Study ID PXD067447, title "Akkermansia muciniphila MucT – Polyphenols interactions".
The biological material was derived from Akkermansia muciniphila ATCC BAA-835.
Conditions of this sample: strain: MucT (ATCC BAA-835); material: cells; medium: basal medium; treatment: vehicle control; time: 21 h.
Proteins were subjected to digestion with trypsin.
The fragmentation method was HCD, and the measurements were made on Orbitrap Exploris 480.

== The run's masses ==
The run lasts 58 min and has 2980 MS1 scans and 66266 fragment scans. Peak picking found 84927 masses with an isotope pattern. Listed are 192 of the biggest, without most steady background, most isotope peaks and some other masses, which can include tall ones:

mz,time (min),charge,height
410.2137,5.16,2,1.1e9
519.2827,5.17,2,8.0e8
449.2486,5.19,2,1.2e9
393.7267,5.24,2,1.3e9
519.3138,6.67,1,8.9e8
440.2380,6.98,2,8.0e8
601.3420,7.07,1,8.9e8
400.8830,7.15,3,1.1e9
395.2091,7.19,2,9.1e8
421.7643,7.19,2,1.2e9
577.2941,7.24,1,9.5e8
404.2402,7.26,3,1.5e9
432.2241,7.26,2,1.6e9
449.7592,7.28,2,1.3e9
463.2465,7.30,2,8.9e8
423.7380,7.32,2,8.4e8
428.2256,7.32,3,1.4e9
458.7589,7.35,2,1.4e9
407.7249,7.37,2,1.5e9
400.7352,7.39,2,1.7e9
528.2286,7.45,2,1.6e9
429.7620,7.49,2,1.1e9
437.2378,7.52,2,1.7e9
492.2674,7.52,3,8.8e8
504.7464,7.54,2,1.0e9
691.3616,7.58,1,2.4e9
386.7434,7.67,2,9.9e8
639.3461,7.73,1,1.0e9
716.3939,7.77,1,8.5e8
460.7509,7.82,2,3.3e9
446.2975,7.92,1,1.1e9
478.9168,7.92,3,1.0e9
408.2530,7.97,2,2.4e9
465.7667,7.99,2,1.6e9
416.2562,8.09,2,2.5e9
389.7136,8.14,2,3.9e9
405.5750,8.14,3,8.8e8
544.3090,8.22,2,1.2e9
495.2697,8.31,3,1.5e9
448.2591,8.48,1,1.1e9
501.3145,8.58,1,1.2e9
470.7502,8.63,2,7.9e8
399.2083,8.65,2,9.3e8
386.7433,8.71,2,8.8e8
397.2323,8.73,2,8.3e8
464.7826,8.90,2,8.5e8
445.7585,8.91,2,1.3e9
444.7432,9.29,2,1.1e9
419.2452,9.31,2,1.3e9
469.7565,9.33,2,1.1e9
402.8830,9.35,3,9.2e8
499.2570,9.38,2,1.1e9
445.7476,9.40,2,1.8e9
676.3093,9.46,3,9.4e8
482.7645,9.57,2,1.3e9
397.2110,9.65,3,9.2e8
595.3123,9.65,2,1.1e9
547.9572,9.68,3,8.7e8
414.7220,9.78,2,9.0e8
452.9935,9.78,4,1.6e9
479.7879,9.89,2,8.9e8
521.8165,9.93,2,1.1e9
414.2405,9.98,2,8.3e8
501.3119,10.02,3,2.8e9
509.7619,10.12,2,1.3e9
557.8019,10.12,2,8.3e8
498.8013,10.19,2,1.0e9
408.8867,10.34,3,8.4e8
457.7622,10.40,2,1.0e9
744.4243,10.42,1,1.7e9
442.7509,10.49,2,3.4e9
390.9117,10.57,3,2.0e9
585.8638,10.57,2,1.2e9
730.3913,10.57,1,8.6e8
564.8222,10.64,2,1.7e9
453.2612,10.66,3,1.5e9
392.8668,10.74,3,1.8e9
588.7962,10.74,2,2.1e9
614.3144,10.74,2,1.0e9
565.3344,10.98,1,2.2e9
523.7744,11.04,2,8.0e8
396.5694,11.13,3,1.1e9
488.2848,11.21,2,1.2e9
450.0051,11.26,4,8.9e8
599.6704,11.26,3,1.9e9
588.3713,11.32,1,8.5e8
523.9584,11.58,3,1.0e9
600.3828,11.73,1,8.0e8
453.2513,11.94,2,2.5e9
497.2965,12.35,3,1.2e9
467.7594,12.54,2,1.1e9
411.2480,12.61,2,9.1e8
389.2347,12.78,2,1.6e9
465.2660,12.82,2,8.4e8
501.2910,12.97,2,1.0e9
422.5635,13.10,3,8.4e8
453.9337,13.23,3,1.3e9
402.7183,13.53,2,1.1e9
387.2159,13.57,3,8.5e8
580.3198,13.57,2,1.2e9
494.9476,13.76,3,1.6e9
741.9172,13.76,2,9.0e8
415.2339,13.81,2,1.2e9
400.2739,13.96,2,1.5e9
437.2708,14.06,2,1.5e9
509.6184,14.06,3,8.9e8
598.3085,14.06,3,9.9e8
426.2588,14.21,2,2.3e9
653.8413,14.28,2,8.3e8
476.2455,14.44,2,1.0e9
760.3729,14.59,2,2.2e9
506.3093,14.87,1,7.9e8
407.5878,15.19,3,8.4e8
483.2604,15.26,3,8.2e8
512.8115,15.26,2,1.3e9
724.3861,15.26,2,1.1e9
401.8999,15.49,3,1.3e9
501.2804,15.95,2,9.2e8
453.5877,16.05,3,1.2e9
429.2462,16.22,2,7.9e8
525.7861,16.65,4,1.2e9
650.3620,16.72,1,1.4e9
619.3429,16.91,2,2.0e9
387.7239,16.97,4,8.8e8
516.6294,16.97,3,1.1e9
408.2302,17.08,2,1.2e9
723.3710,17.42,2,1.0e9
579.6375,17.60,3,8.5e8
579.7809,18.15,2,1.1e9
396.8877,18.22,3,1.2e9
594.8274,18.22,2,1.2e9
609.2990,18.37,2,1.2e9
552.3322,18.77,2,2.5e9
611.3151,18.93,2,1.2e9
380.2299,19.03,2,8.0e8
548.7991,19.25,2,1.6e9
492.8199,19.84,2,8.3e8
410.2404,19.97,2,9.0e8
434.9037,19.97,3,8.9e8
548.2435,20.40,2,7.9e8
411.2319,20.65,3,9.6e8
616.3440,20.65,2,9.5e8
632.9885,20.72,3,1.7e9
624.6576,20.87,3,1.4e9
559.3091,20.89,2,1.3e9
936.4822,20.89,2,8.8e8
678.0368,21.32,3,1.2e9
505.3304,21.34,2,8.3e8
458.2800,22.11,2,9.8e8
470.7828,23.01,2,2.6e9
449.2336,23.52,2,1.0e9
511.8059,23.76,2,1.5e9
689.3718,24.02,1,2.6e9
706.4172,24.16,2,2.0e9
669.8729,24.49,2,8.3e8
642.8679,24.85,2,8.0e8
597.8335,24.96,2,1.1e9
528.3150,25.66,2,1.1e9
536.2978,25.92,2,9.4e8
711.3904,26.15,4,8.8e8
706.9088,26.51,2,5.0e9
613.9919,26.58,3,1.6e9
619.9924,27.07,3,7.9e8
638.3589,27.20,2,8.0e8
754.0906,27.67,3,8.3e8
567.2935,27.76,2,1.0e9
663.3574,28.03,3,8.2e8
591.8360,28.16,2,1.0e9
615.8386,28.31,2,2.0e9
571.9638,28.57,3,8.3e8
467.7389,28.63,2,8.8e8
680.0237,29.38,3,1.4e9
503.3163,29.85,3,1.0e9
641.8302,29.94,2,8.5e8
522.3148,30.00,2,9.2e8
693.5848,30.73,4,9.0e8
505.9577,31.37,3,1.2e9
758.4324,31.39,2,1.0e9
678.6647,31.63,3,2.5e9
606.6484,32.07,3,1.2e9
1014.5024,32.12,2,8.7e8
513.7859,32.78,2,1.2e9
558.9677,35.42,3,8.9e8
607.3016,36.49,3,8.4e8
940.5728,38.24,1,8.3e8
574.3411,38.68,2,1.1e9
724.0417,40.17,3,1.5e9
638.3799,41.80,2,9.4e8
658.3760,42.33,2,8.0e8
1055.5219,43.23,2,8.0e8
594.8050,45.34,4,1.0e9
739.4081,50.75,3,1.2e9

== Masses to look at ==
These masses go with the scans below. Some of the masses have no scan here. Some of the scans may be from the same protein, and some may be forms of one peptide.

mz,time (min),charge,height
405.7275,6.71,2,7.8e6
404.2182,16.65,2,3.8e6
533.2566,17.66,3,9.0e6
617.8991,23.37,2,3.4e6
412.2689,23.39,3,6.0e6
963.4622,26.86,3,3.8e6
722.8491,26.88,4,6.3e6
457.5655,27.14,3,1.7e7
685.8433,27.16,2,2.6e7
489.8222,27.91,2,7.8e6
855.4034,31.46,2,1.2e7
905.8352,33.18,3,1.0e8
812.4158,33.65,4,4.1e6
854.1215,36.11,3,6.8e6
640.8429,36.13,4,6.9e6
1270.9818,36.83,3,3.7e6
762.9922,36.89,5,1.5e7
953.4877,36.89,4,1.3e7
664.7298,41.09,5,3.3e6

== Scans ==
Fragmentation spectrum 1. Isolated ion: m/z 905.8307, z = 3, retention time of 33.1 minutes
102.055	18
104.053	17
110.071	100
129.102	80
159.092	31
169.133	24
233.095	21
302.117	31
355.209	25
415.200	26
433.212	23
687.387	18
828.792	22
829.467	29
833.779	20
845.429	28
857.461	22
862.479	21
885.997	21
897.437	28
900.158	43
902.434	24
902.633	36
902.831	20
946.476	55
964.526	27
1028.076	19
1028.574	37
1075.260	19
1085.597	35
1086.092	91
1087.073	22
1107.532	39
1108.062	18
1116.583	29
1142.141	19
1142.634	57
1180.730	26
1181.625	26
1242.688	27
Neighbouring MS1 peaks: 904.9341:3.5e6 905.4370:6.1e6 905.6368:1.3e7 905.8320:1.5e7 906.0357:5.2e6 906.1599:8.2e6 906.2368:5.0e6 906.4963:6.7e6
Top candidate: MTSLIDKNTRLVVQGITGSAGAFHAK
Match confidence: 0.90
Protein: Succinate--CoA ligase [ADP-forming] subunit alpha (sucD, B2UMH4)
Explained peaks: Imm-H (110.071) | y1-H2O (129.102) | y10 (946.476) | parent-NH3(3+) (900.158) | y20(2+)+i (1028.574) | y21(2+) (1085.597) | b3-H2O (302.117) | y12 (1116.583) | y9 (845.429) | b18(2+) (964.526) | b4-H2O (415.200) | y3 (355.209) | b4 (433.212) | b2 (233.095) | y20(2+) (1028.076) | y22(2+) (1142.141) | Imm-M (104.053)

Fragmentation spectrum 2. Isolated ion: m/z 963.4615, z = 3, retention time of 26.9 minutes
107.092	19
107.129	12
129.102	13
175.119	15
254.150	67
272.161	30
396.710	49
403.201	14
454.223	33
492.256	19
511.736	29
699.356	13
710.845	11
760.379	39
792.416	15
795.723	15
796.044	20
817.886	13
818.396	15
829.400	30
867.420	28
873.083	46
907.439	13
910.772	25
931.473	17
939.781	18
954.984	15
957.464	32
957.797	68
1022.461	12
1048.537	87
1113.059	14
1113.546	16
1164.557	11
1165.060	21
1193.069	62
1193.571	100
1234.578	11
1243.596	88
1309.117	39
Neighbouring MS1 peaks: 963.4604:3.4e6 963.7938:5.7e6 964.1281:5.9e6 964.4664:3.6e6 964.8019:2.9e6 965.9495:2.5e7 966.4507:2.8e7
Top candidate: ASIMTGCEPHKVDVGLLDDDSGRPGYR
Match confidence: 0.99
Protein: Sulfatase (Amuc_0565, B2UPC5)
Explained peaks: y22(2+)+i (1193.571) | y23(2+) (1243.596) | y19(2+) (1048.537) | parent-H2O(3+)+i (957.797) | b3-H2O (254.150) | y22(2+) (1193.069) | y7(2+) (396.710) | y24(3+) (873.083) | y14(2+) (760.379) | y24(2+) (1309.117) | y8(2+) (454.223) | parent-H2O(3+) (957.464) | b3 (272.161) | y9(2+) (511.736) | y16(2+) (867.420) | y25(3+) (910.772) | y21(2+)+i (1165.060) | y4 (492.256) | y26(3+) (939.781) | y17(2+) (931.473) | y7 (792.416) | y1 (175.119) | y20(2+) (1113.059) | b4 (403.201) | y15(2+) (817.886) | y8 (907.439) | y9 (1022.461) | y13(2+) (710.845) | y21(2+) (1164.557) | y23-H2O(2+) (1234.578)

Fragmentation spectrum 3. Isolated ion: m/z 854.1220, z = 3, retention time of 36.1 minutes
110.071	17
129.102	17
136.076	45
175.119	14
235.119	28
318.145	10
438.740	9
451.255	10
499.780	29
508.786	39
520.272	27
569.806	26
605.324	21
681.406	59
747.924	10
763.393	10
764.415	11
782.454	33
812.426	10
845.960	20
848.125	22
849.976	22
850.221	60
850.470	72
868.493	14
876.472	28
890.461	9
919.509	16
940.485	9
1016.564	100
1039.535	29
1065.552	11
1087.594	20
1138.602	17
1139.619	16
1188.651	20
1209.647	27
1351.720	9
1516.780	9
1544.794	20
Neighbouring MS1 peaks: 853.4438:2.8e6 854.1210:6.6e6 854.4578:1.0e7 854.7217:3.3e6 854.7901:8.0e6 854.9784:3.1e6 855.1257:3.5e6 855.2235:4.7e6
Top candidate: SRQPFFLYVAYTAPHTPLQAPR
Match confidence: 0.99
Protein: Sulfatase (Amuc_0565, B2UPC5)
Explained peaks: y9 (1016.564) | y6 (681.406) | Imm-Y (136.076) | y9(2+) (508.786) | y7 (782.454) | b8 (1039.535) | y9-H2O(2+) (499.780) | b7 (876.472) | internal PH (235.119) | b10 (1209.647) | b8(2+) (520.272) | b9(2+) (569.806) | parent-H2O(3+) (848.125) | b10(2+) (605.324) | y10 (1087.594) | b13 (1544.794) | y11 (1188.651) | Imm-H (110.071) | b9 (1138.602) | y8 (919.509) | y1 (175.119) | b14-H2O(2+) (812.426) | b6 (763.393) | y8-H2O(2+) (451.255) | b16(2+) (940.485) | y12 (1351.720) | b7(2+) (438.740)

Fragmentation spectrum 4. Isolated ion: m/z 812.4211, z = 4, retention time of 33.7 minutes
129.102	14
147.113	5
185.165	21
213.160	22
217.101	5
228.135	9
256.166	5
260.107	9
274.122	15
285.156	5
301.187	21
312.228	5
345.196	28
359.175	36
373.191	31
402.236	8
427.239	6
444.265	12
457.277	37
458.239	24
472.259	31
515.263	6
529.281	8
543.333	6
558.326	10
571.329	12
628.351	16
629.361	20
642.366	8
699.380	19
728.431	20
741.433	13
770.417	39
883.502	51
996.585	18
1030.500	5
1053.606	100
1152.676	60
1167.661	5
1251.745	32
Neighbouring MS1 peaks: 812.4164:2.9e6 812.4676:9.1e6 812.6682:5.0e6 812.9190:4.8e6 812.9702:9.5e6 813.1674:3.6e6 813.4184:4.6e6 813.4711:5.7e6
Top candidate: LVVQGITGSAGAFHAKNCMDFGTNVVAGVTPGK
Match confidence: 0.90
Protein: Succinate--CoA ligase [ADP-forming] subunit alpha (sucD, B2UMH4)
Explained peaks: b2 (213.160) | y3 (301.187) | a2 (185.165) | y7 (629.361) | y8 (728.431) | y1-H2O (129.102) | y6 (558.326) | y4 (402.236) | b3 (312.228) | y1 (147.113)
Probably co-isolated: ICGVVVGIIANQPNVK (2+, m/z 812.47): b2 (217.101) | b3 (274.122) | b4 (373.191) | y4 (457.277) | b5 (472.259) | b6 (571.329) | b7 (628.351) | y6 (699.380) | b8 (741.433) | y7 (770.417) | y8 (883.502) | y9 (996.585) | y10 (1053.606) | y11 (1152.676) | b12 (1167.661) | y12 (1251.745)

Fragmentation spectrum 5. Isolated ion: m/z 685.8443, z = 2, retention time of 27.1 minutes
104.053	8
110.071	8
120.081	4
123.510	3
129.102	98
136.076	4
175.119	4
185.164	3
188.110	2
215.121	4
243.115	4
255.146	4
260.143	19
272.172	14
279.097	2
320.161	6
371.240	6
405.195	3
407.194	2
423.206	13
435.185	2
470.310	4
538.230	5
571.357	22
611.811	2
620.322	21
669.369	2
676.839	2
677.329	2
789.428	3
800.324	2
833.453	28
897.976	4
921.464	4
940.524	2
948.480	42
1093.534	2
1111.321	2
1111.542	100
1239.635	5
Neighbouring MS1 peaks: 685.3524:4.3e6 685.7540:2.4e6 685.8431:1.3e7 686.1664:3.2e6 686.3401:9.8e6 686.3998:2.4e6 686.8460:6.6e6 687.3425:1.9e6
Top candidate: MKYDFDTVVPR
Match confidence: 0.99
Protein: cysteine-S-conjugate beta-lyase (Amuc_1798, B2UN05)
Explained peaks: y9 (1111.542) | y8 (948.480) | y7 (833.453) | y5 (571.357) | y10(2+) (620.322) | b2 (260.143) | y2 (272.172) | b3 (423.206) | Imm-M (104.053) | y3 (371.240) | b4 (538.230) | y10 (1239.635) | Imm-F (120.081) | y1 (175.119) | y2-NH3 (255.146) | y4 (470.310) | b2-NH3 (243.115) | Imm-Y (136.076) | b3-H2O (405.195) | y10-NH3(2+) (611.811) | internal KYD (407.194) | y9-H2O (1093.534) | b6 (800.324) | parent-NH3(2+) (677.329) | parent-H2O(2+) (676.839) | internal YD (279.097)

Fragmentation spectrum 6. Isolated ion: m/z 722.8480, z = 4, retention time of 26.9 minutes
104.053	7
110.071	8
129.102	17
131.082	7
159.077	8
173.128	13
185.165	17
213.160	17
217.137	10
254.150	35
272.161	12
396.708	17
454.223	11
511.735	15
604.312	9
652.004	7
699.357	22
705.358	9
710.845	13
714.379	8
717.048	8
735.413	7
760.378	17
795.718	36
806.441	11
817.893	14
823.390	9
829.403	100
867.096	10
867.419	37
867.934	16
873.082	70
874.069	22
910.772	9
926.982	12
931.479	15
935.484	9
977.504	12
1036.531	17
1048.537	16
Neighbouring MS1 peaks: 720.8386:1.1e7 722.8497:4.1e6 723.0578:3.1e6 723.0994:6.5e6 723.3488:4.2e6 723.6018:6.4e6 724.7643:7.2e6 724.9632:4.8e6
The same neutral mass as scan 2, at another charge and at about the same time. The peaks in common include scan 2's y13(2+), y14(2+), y15(2+), y16(2+), y17(2+), y19(2+), y24(3+) and y25(3+).
Top candidate: ASIMTGCEPHKVDVGLLDDDSGRPGYR
Match confidence: 0.99
Protein: Sulfatase (Amuc_0565, B2UPC5)
Explained peaks: y23(3+) (829.403) | y24(3+) (873.082) | y16(2+) (867.419) | y22(3+) (795.718) | b3-H2O (254.150) | y19(3+) (699.357) | y14(2+) (760.378) | y7(2+) (396.708) | y19(2+) (1048.537) | b17-NH3(2+) (867.934) | y9(2+) (511.735) | y17(2+) (931.479) | y15(2+) (817.893) | y13(2+) (710.845) | b3 (272.161) | y8(2+) (454.223) | y25(3+) (910.772) | b2 (159.077) | Imm-H (110.071) | Imm-M (104.053) | a2 (131.082)

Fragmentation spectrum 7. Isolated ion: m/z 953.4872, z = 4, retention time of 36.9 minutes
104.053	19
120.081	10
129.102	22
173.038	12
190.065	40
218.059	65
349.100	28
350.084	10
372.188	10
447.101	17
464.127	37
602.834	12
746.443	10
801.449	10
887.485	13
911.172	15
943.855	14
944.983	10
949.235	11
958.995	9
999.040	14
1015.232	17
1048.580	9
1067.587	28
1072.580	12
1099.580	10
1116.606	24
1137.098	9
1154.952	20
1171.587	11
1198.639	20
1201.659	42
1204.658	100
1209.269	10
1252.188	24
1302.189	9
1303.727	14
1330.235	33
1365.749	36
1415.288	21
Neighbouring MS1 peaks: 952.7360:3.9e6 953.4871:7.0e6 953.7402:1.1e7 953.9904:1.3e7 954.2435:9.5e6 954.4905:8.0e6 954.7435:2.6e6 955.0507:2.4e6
Top candidate: NCMDFGTNVVAGVTPGKGGQLFEGKVPVFDTVAEAKK
Match confidence: 0.90
Protein: Succinate--CoA ligase [ADP-forming] subunit alpha (sucD, B2UMH4)
Explained peaks: y11 (1204.658) | b2 (218.059) | y23(2+) (1201.659) | a2 (190.065) | b4 (464.127) | y27(2+) (1365.749) | y26(2+) (1330.235) | b3 (349.100) | y32(3+) (1067.587) | y24(2+) (1252.188) | y33(3+) (1116.606) | y1-H2O (129.102) | y28(2+) (1415.288) | y34(3+) (1154.952) | y35(3+) (1198.639) | Imm-M (104.053) | b4-NH3 (447.101) | y12 (1303.727) | y28(3+) (943.855) | y11(2+) (602.834) | parent-NH3(4+) (949.235) | y23(3+) (801.449) | Imm-F (120.081) | internal GTNV (372.188) | internal CMD (350.084) | y7 (746.443) | y31(3+) (1048.580)

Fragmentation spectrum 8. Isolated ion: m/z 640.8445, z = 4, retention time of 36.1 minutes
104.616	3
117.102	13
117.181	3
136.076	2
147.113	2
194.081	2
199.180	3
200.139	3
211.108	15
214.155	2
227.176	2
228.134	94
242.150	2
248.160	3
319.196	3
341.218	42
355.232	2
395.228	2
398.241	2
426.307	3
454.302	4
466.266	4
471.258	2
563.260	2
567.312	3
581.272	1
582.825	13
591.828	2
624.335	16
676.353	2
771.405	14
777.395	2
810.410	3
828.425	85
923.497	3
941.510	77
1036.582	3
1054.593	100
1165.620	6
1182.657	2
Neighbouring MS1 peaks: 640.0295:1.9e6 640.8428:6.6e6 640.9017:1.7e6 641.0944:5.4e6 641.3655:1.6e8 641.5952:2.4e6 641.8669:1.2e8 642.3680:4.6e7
Top candidate: SRQPFFLYVAYTAPHTPLQAPR
Match confidence: 0.60
Protein: Sulfatase (Amuc_0565, B2UPC5), if the peptide is right
Explained peaks: Imm-Y (136.076) | y12(2+) (676.353) | y4 (471.258)
Probably co-isolated: VQIIGFGTFATK (2+, m/z 641.37): y1 (147.113) | b2 (228.134) | y2 (248.160) | y3 (319.196) | b3 (341.218) | b4 (454.302) | y4 (466.266) | y5 (567.312) | y6 (624.335) | y7 (771.405) | y8 (828.425) | y9 (941.510) | y10 (1054.593) | y11 (1182.657)

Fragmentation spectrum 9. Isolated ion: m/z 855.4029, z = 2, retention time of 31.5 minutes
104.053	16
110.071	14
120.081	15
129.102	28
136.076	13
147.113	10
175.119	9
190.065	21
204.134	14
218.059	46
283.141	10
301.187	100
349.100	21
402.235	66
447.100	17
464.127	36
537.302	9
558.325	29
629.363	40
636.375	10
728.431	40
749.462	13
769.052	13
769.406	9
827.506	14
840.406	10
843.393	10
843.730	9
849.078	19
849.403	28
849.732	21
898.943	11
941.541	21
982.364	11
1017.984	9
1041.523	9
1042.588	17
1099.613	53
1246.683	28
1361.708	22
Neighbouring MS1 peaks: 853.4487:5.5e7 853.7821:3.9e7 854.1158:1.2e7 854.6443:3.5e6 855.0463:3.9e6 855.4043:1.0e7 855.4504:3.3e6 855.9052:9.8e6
Against scan 4, this peptide measures about 1536.86 Da lighter. Shared peaks include that scan's y1, y3, y4, y6, y7 and y8.
Top candidate: NCMDFGTNVVAGVTPGK
Match confidence: 0.99
Protein: Succinate--CoA ligase [ADP-forming] subunit alpha (sucD, B2UMH4)
Explained peaks: y3 (301.187) | y4 (402.235) | y12 (1099.613) | b2 (218.059) | y8 (728.431) | y7 (629.363) | b4 (464.127) | y6 (558.325) | y13 (1246.683) | y1-H2O (129.102) | y14 (1361.708) | y10 (941.541) | b3 (349.100) | a2 (190.065) | y11 (1042.588) | b4-NH3 (447.100) | Imm-M (104.053) | Imm-F (120.081) | y9 (827.506) | y2 (204.134) | y1 (147.113)

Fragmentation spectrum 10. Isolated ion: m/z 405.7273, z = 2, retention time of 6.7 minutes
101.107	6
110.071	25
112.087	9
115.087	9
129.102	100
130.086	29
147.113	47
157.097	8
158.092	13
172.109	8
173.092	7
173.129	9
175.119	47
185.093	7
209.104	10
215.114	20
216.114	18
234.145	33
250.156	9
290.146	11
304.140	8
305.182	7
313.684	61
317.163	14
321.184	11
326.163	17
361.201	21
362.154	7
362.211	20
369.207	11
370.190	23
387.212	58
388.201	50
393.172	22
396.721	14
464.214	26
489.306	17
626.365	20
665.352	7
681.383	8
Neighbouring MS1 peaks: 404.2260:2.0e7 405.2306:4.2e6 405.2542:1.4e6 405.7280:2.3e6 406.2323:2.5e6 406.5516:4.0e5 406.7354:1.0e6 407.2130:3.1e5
Top candidate: SPHAIASK
Match confidence: 0.99
Protein: Sulfatase (Amuc_0565, B2UPC5)
Explained peaks: y1-H2O (129.102) | y6(2+) (313.684) | y1 (147.113) | y2 (234.145) | y1-NH3 (130.086) | Imm-H (110.071) | y7(2+) (362.211) | y6 (626.365) | y5 (489.306) | parent-H2O(2+) (396.721) | a2 (157.097) | b3-H2O (304.140) | b2 (185.093) | y3 (305.182) | Imm-K (101.107)

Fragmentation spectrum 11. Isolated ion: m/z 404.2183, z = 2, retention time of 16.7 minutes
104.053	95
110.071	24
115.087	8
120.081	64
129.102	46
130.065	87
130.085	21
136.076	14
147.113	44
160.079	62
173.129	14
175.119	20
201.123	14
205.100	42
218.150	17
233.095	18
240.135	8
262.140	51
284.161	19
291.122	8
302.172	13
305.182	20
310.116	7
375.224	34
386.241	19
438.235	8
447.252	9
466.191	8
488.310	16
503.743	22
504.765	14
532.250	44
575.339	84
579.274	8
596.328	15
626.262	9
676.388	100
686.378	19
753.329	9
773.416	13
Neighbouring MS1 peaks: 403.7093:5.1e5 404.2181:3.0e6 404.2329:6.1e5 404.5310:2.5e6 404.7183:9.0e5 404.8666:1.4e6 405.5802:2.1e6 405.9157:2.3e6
Top candidate: MTSLIDK
Match confidence: 0.99
Protein: Succinate--CoA ligase [ADP-forming] subunit alpha (sucD, B2UMH4)
Explained peaks: y6 (676.388) | Imm-M (104.053) | y5 (575.339) | y2 (262.140) | y1-H2O (129.102) | y1 (147.113) | a2 (205.100) | y3 (375.224) | y1-NH3 (130.085) | internal TSL-H2O (284.161) | b2 (233.095) | y4 (488.310) | internal SL-CO (173.129) | internal SL (201.123) | internal TSL (302.172)

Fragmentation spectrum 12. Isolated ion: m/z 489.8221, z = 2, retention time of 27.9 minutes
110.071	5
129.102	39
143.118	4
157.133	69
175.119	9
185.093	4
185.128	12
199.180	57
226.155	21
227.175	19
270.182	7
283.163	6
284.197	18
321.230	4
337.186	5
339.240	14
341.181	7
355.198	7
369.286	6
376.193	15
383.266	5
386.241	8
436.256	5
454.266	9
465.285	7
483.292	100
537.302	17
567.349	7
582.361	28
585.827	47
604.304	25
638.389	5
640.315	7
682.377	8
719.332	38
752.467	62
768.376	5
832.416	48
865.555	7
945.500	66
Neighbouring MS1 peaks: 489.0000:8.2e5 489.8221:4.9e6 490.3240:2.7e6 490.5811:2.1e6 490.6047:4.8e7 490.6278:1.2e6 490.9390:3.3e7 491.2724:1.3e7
Top candidate: LLGIVPPAAK
Match confidence: 0.99
Protein: Sulfatase (Amuc_0565, B2UPC5)
Explained peaks: y5 (483.292) | y8 (752.467) | a2 (199.180) | y1-H2O (129.102) | y6 (582.361) | b2 (227.175) | b3 (284.197) | y4 (386.241) | internal GIV (270.182) | y9 (865.555) | internal PPAA (337.186) | internal LGIV (383.266)
Probably co-isolated: AIDPKLIDDLNSR (3+, m/z 490.60): y1 (175.119) | b2 (185.128) | y3 (376.193) | y5 (604.304) | b6 (638.389) | y6 (719.332) | y7 (832.416) | y8 (945.500)

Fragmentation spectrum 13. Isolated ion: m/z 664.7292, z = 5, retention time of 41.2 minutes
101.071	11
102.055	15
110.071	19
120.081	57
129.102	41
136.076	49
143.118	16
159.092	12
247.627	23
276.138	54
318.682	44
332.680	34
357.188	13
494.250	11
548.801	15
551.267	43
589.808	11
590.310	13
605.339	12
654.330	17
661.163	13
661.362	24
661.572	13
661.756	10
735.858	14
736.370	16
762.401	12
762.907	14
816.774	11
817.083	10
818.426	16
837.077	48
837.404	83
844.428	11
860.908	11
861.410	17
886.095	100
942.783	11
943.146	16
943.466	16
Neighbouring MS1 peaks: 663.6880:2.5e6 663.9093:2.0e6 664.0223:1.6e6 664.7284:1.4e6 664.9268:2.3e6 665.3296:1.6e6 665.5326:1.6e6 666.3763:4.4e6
Top candidate: RAEHGIFGYTRVPDSYYEAVTNWFERR
Match confidence: 0.90
Protein: cysteine-S-conjugate beta-lyase (Amuc_1798, B2UN05)
Explained peaks: y21(3+) (886.095) | y20(3+)+i (837.404) | Imm-F (120.081) | b5(2+) (276.138) | Imm-Y (136.076) | y20(3+) (837.077) | b5 (551.267) | b6(2+) (332.680) | b4(2+) (247.627) | Imm-H (110.071) | y10(2+) (654.330) | y13(2+)+i (861.410) | Imm-E (102.055) | y11(2+) (735.858) | b3 (357.188) | y4-NH3 (590.310) | Imm-W (159.092) | y13(2+) (860.908) | b4 (494.250) | y9(2+) (589.808) | y23(3+) (942.783)

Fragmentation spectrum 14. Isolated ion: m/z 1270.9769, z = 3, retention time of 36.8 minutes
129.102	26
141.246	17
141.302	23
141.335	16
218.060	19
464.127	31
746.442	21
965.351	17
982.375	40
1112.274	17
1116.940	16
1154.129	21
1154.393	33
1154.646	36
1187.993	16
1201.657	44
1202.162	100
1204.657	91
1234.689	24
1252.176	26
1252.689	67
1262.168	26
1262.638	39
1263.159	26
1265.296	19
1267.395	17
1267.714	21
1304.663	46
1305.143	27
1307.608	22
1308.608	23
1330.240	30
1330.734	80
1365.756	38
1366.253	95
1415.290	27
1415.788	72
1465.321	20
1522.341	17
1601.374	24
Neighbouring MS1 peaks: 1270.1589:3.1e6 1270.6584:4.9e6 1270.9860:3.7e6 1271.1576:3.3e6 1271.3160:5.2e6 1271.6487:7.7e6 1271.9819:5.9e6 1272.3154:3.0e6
Same neutral mass as scan 7, in a different charge state and at about the same time. Recurring here: scan 7's b4, y7, y11, y23(2+), y24(2+), y26(2+), y27(2+) and y28(2+).
Top candidate: NCMDFGTNVVAGVTPGKGGQLFEGKVPVFDTVAEAKK
Match confidence: 0.90
Protein: Succinate--CoA ligase [ADP-forming] subunit alpha (sucD, B2UMH4)
Explained peaks: y23(2+)+i (1202.162) | y27(2+)+i (1366.253) | y11 (1204.657) | y26(2+)+i (1330.734) | y28(2+)+i (1415.788) | y24(2+)+i (1252.689) | y23(2+) (1201.657) | b9 (982.375) | y27(2+) (1365.756) | b4 (464.127) | y26(2+) (1330.240) | y28(2+) (1415.290) | y24(2+) (1252.176) | y1-H2O (129.102) | y7 (746.442) | b2 (218.060) | parent-NH3(3+) (1265.296) | b9-NH3 (965.351)

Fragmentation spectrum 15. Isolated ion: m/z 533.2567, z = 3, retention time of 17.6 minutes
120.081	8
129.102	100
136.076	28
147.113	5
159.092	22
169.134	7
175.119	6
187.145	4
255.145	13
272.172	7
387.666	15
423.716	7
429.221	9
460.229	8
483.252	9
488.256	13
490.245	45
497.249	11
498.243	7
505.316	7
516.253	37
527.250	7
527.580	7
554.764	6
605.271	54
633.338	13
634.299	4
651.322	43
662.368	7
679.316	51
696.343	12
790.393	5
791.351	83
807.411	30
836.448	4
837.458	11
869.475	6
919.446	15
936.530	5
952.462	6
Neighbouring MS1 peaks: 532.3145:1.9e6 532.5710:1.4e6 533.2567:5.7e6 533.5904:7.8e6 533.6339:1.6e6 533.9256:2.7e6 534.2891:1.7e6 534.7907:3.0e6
Top candidate: RGTNSYKWDSMPR
Match confidence: 0.99
Protein: cysteine-S-conjugate beta-lyase (Amuc_1798, B2UN05)
Explained peaks: y6 (791.351) | y5 (605.271) | b6 (679.316) | y4 (490.245) | a6 (651.322) | b5 (516.253) | b7 (807.411) | Imm-Y (136.076) | Imm-W (159.092) | y6-NH3(2+) (387.666) | y7 (919.446) | a5 (488.256) | y2-NH3 (255.145) | b8(2+) (497.249) | b4 (429.221) | y7(2+) (460.229) | parent-NH3(3+) (527.580) | b5-H2O (498.243) | parent-H2O(3+) (527.250) | y2 (272.172) | b9(2+) (554.764) | y1 (175.119)

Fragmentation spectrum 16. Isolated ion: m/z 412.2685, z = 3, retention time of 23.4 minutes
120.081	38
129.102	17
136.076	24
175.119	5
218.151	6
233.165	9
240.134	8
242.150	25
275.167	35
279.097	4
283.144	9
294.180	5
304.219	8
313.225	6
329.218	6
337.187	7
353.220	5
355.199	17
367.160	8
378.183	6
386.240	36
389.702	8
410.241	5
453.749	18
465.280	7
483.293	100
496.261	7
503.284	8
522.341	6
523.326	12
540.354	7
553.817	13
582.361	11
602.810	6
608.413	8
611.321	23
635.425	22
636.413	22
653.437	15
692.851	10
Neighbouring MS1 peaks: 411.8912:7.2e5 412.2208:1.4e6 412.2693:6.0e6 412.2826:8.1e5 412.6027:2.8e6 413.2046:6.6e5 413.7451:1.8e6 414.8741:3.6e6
Compared with scan 12, this peptide measures about 256.15 Da heavier. Shared peaks include scan 12's y4, y5 and y6. Shifted by that mass: scan 12's b3 to 540.354 (b5 here).
Top candidate: QKLLGIVPPAAK
Match confidence: 0.90
Protein: Sulfatase (Amuc_0565, B2UPC5)
Explained peaks: y5 (483.293) | b2-H2O(2+) (120.081) | y4 (386.240) | y5(2+) (242.150) | b6-NH3 (636.413) | b6-H2O (635.425) | y1-H2O (129.102) | b6 (653.437) | b5-NH3 (523.326) | y6 (582.361) | b4-H2O(2+) (233.165) | b2-NH3 (240.134) | internal PPAA (337.187) | b5 (540.354) | b5-H2O (522.341) | y2 (218.151) | b3-NH3 (353.220) | internal VPP (294.180)

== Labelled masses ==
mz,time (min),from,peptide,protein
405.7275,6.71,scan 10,SPHAIASK,Sulfatase (B2UPC5)
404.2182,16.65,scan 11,MTSLIDK,sucD
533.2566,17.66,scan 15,RGTNSYKWDSMPR,cysteine-S-conjugate beta-lyase (B2UN05)
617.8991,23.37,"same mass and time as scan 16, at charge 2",QKLLGIVPPAAK,Sulfatase (B2UPC5)
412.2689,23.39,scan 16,QKLLGIVPPAAK,Sulfatase (B2UPC5)
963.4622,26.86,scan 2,ASIMTGCEPHKVDVGLLDDDSGRPGYR,Sulfatase (B2UPC5)
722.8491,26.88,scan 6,ASIMTGCEPHKVDVGLLDDDSGRPGYR,Sulfatase (B2UPC5)
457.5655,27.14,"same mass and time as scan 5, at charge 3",MKYDFDTVVPR,cysteine-S-conjugate beta-lyase (B2UN05)
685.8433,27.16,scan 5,MKYDFDTVVPR,cysteine-S-conjugate beta-lyase (B2UN05)
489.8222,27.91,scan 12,LLGIVPPAAK,Sulfatase (B2UPC5)
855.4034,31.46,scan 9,NCMDFGTNVVAGVTPGK,sucD
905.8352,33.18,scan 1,MTSLIDKNTRLVVQGITGSAGAFHAK,sucD
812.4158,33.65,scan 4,LVVQGITGSAGAFHAKNCMDFGTNVVAGVTPGK,sucD
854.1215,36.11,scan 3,SRQPFFLYVAYTAPHTPLQAPR,Sulfatase (B2UPC5)
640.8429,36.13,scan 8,SRQPFFLYVAYTAPHTPLQAPR (uncertain),"Sulfatase (B2UPC5), if the peptide is right"
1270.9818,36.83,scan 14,NCMDFGTNVVAGVTPGKGGQLFEGKVPVFDTVAEAKK,sucD
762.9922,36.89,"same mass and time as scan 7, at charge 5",NCMDFGTNVVAGVTPGKGGQLFEGKVPVFDTVAEAKK,sucD
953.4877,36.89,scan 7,NCMDFGTNVVAGVTPGKGGQLFEGKVPVFDTVAEAKK,sucD
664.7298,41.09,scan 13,RAEHGIFGYTRVPDSYYEAVTNWFERR,cysteine-S-conjugate beta-lyase (B2UN05)

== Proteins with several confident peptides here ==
- Scans 1, 4, 7, 9, 11 and 14: 5 peptides of Succinate--CoA ligase [ADP-forming] subunit alpha (sucD, B2UMH4). These scans cover residues 1-63 of its 295 residues.
- Scans 2, 3, 6, 10, 12 and 16: 5 peptides of Sulfatase (Amuc_0565, B2UPC5). These scans cover residues 86-112, 212-233, 247-254 and 259-270 of its 542 residues. Scan 8 may belong here too.
- Scans 5, 13 and 15: 3 peptides of cysteine-S-conjugate beta-lyase (Amuc_1798, B2UN05). These scans cover residues 1-24 and 50-76 of its 401 residues.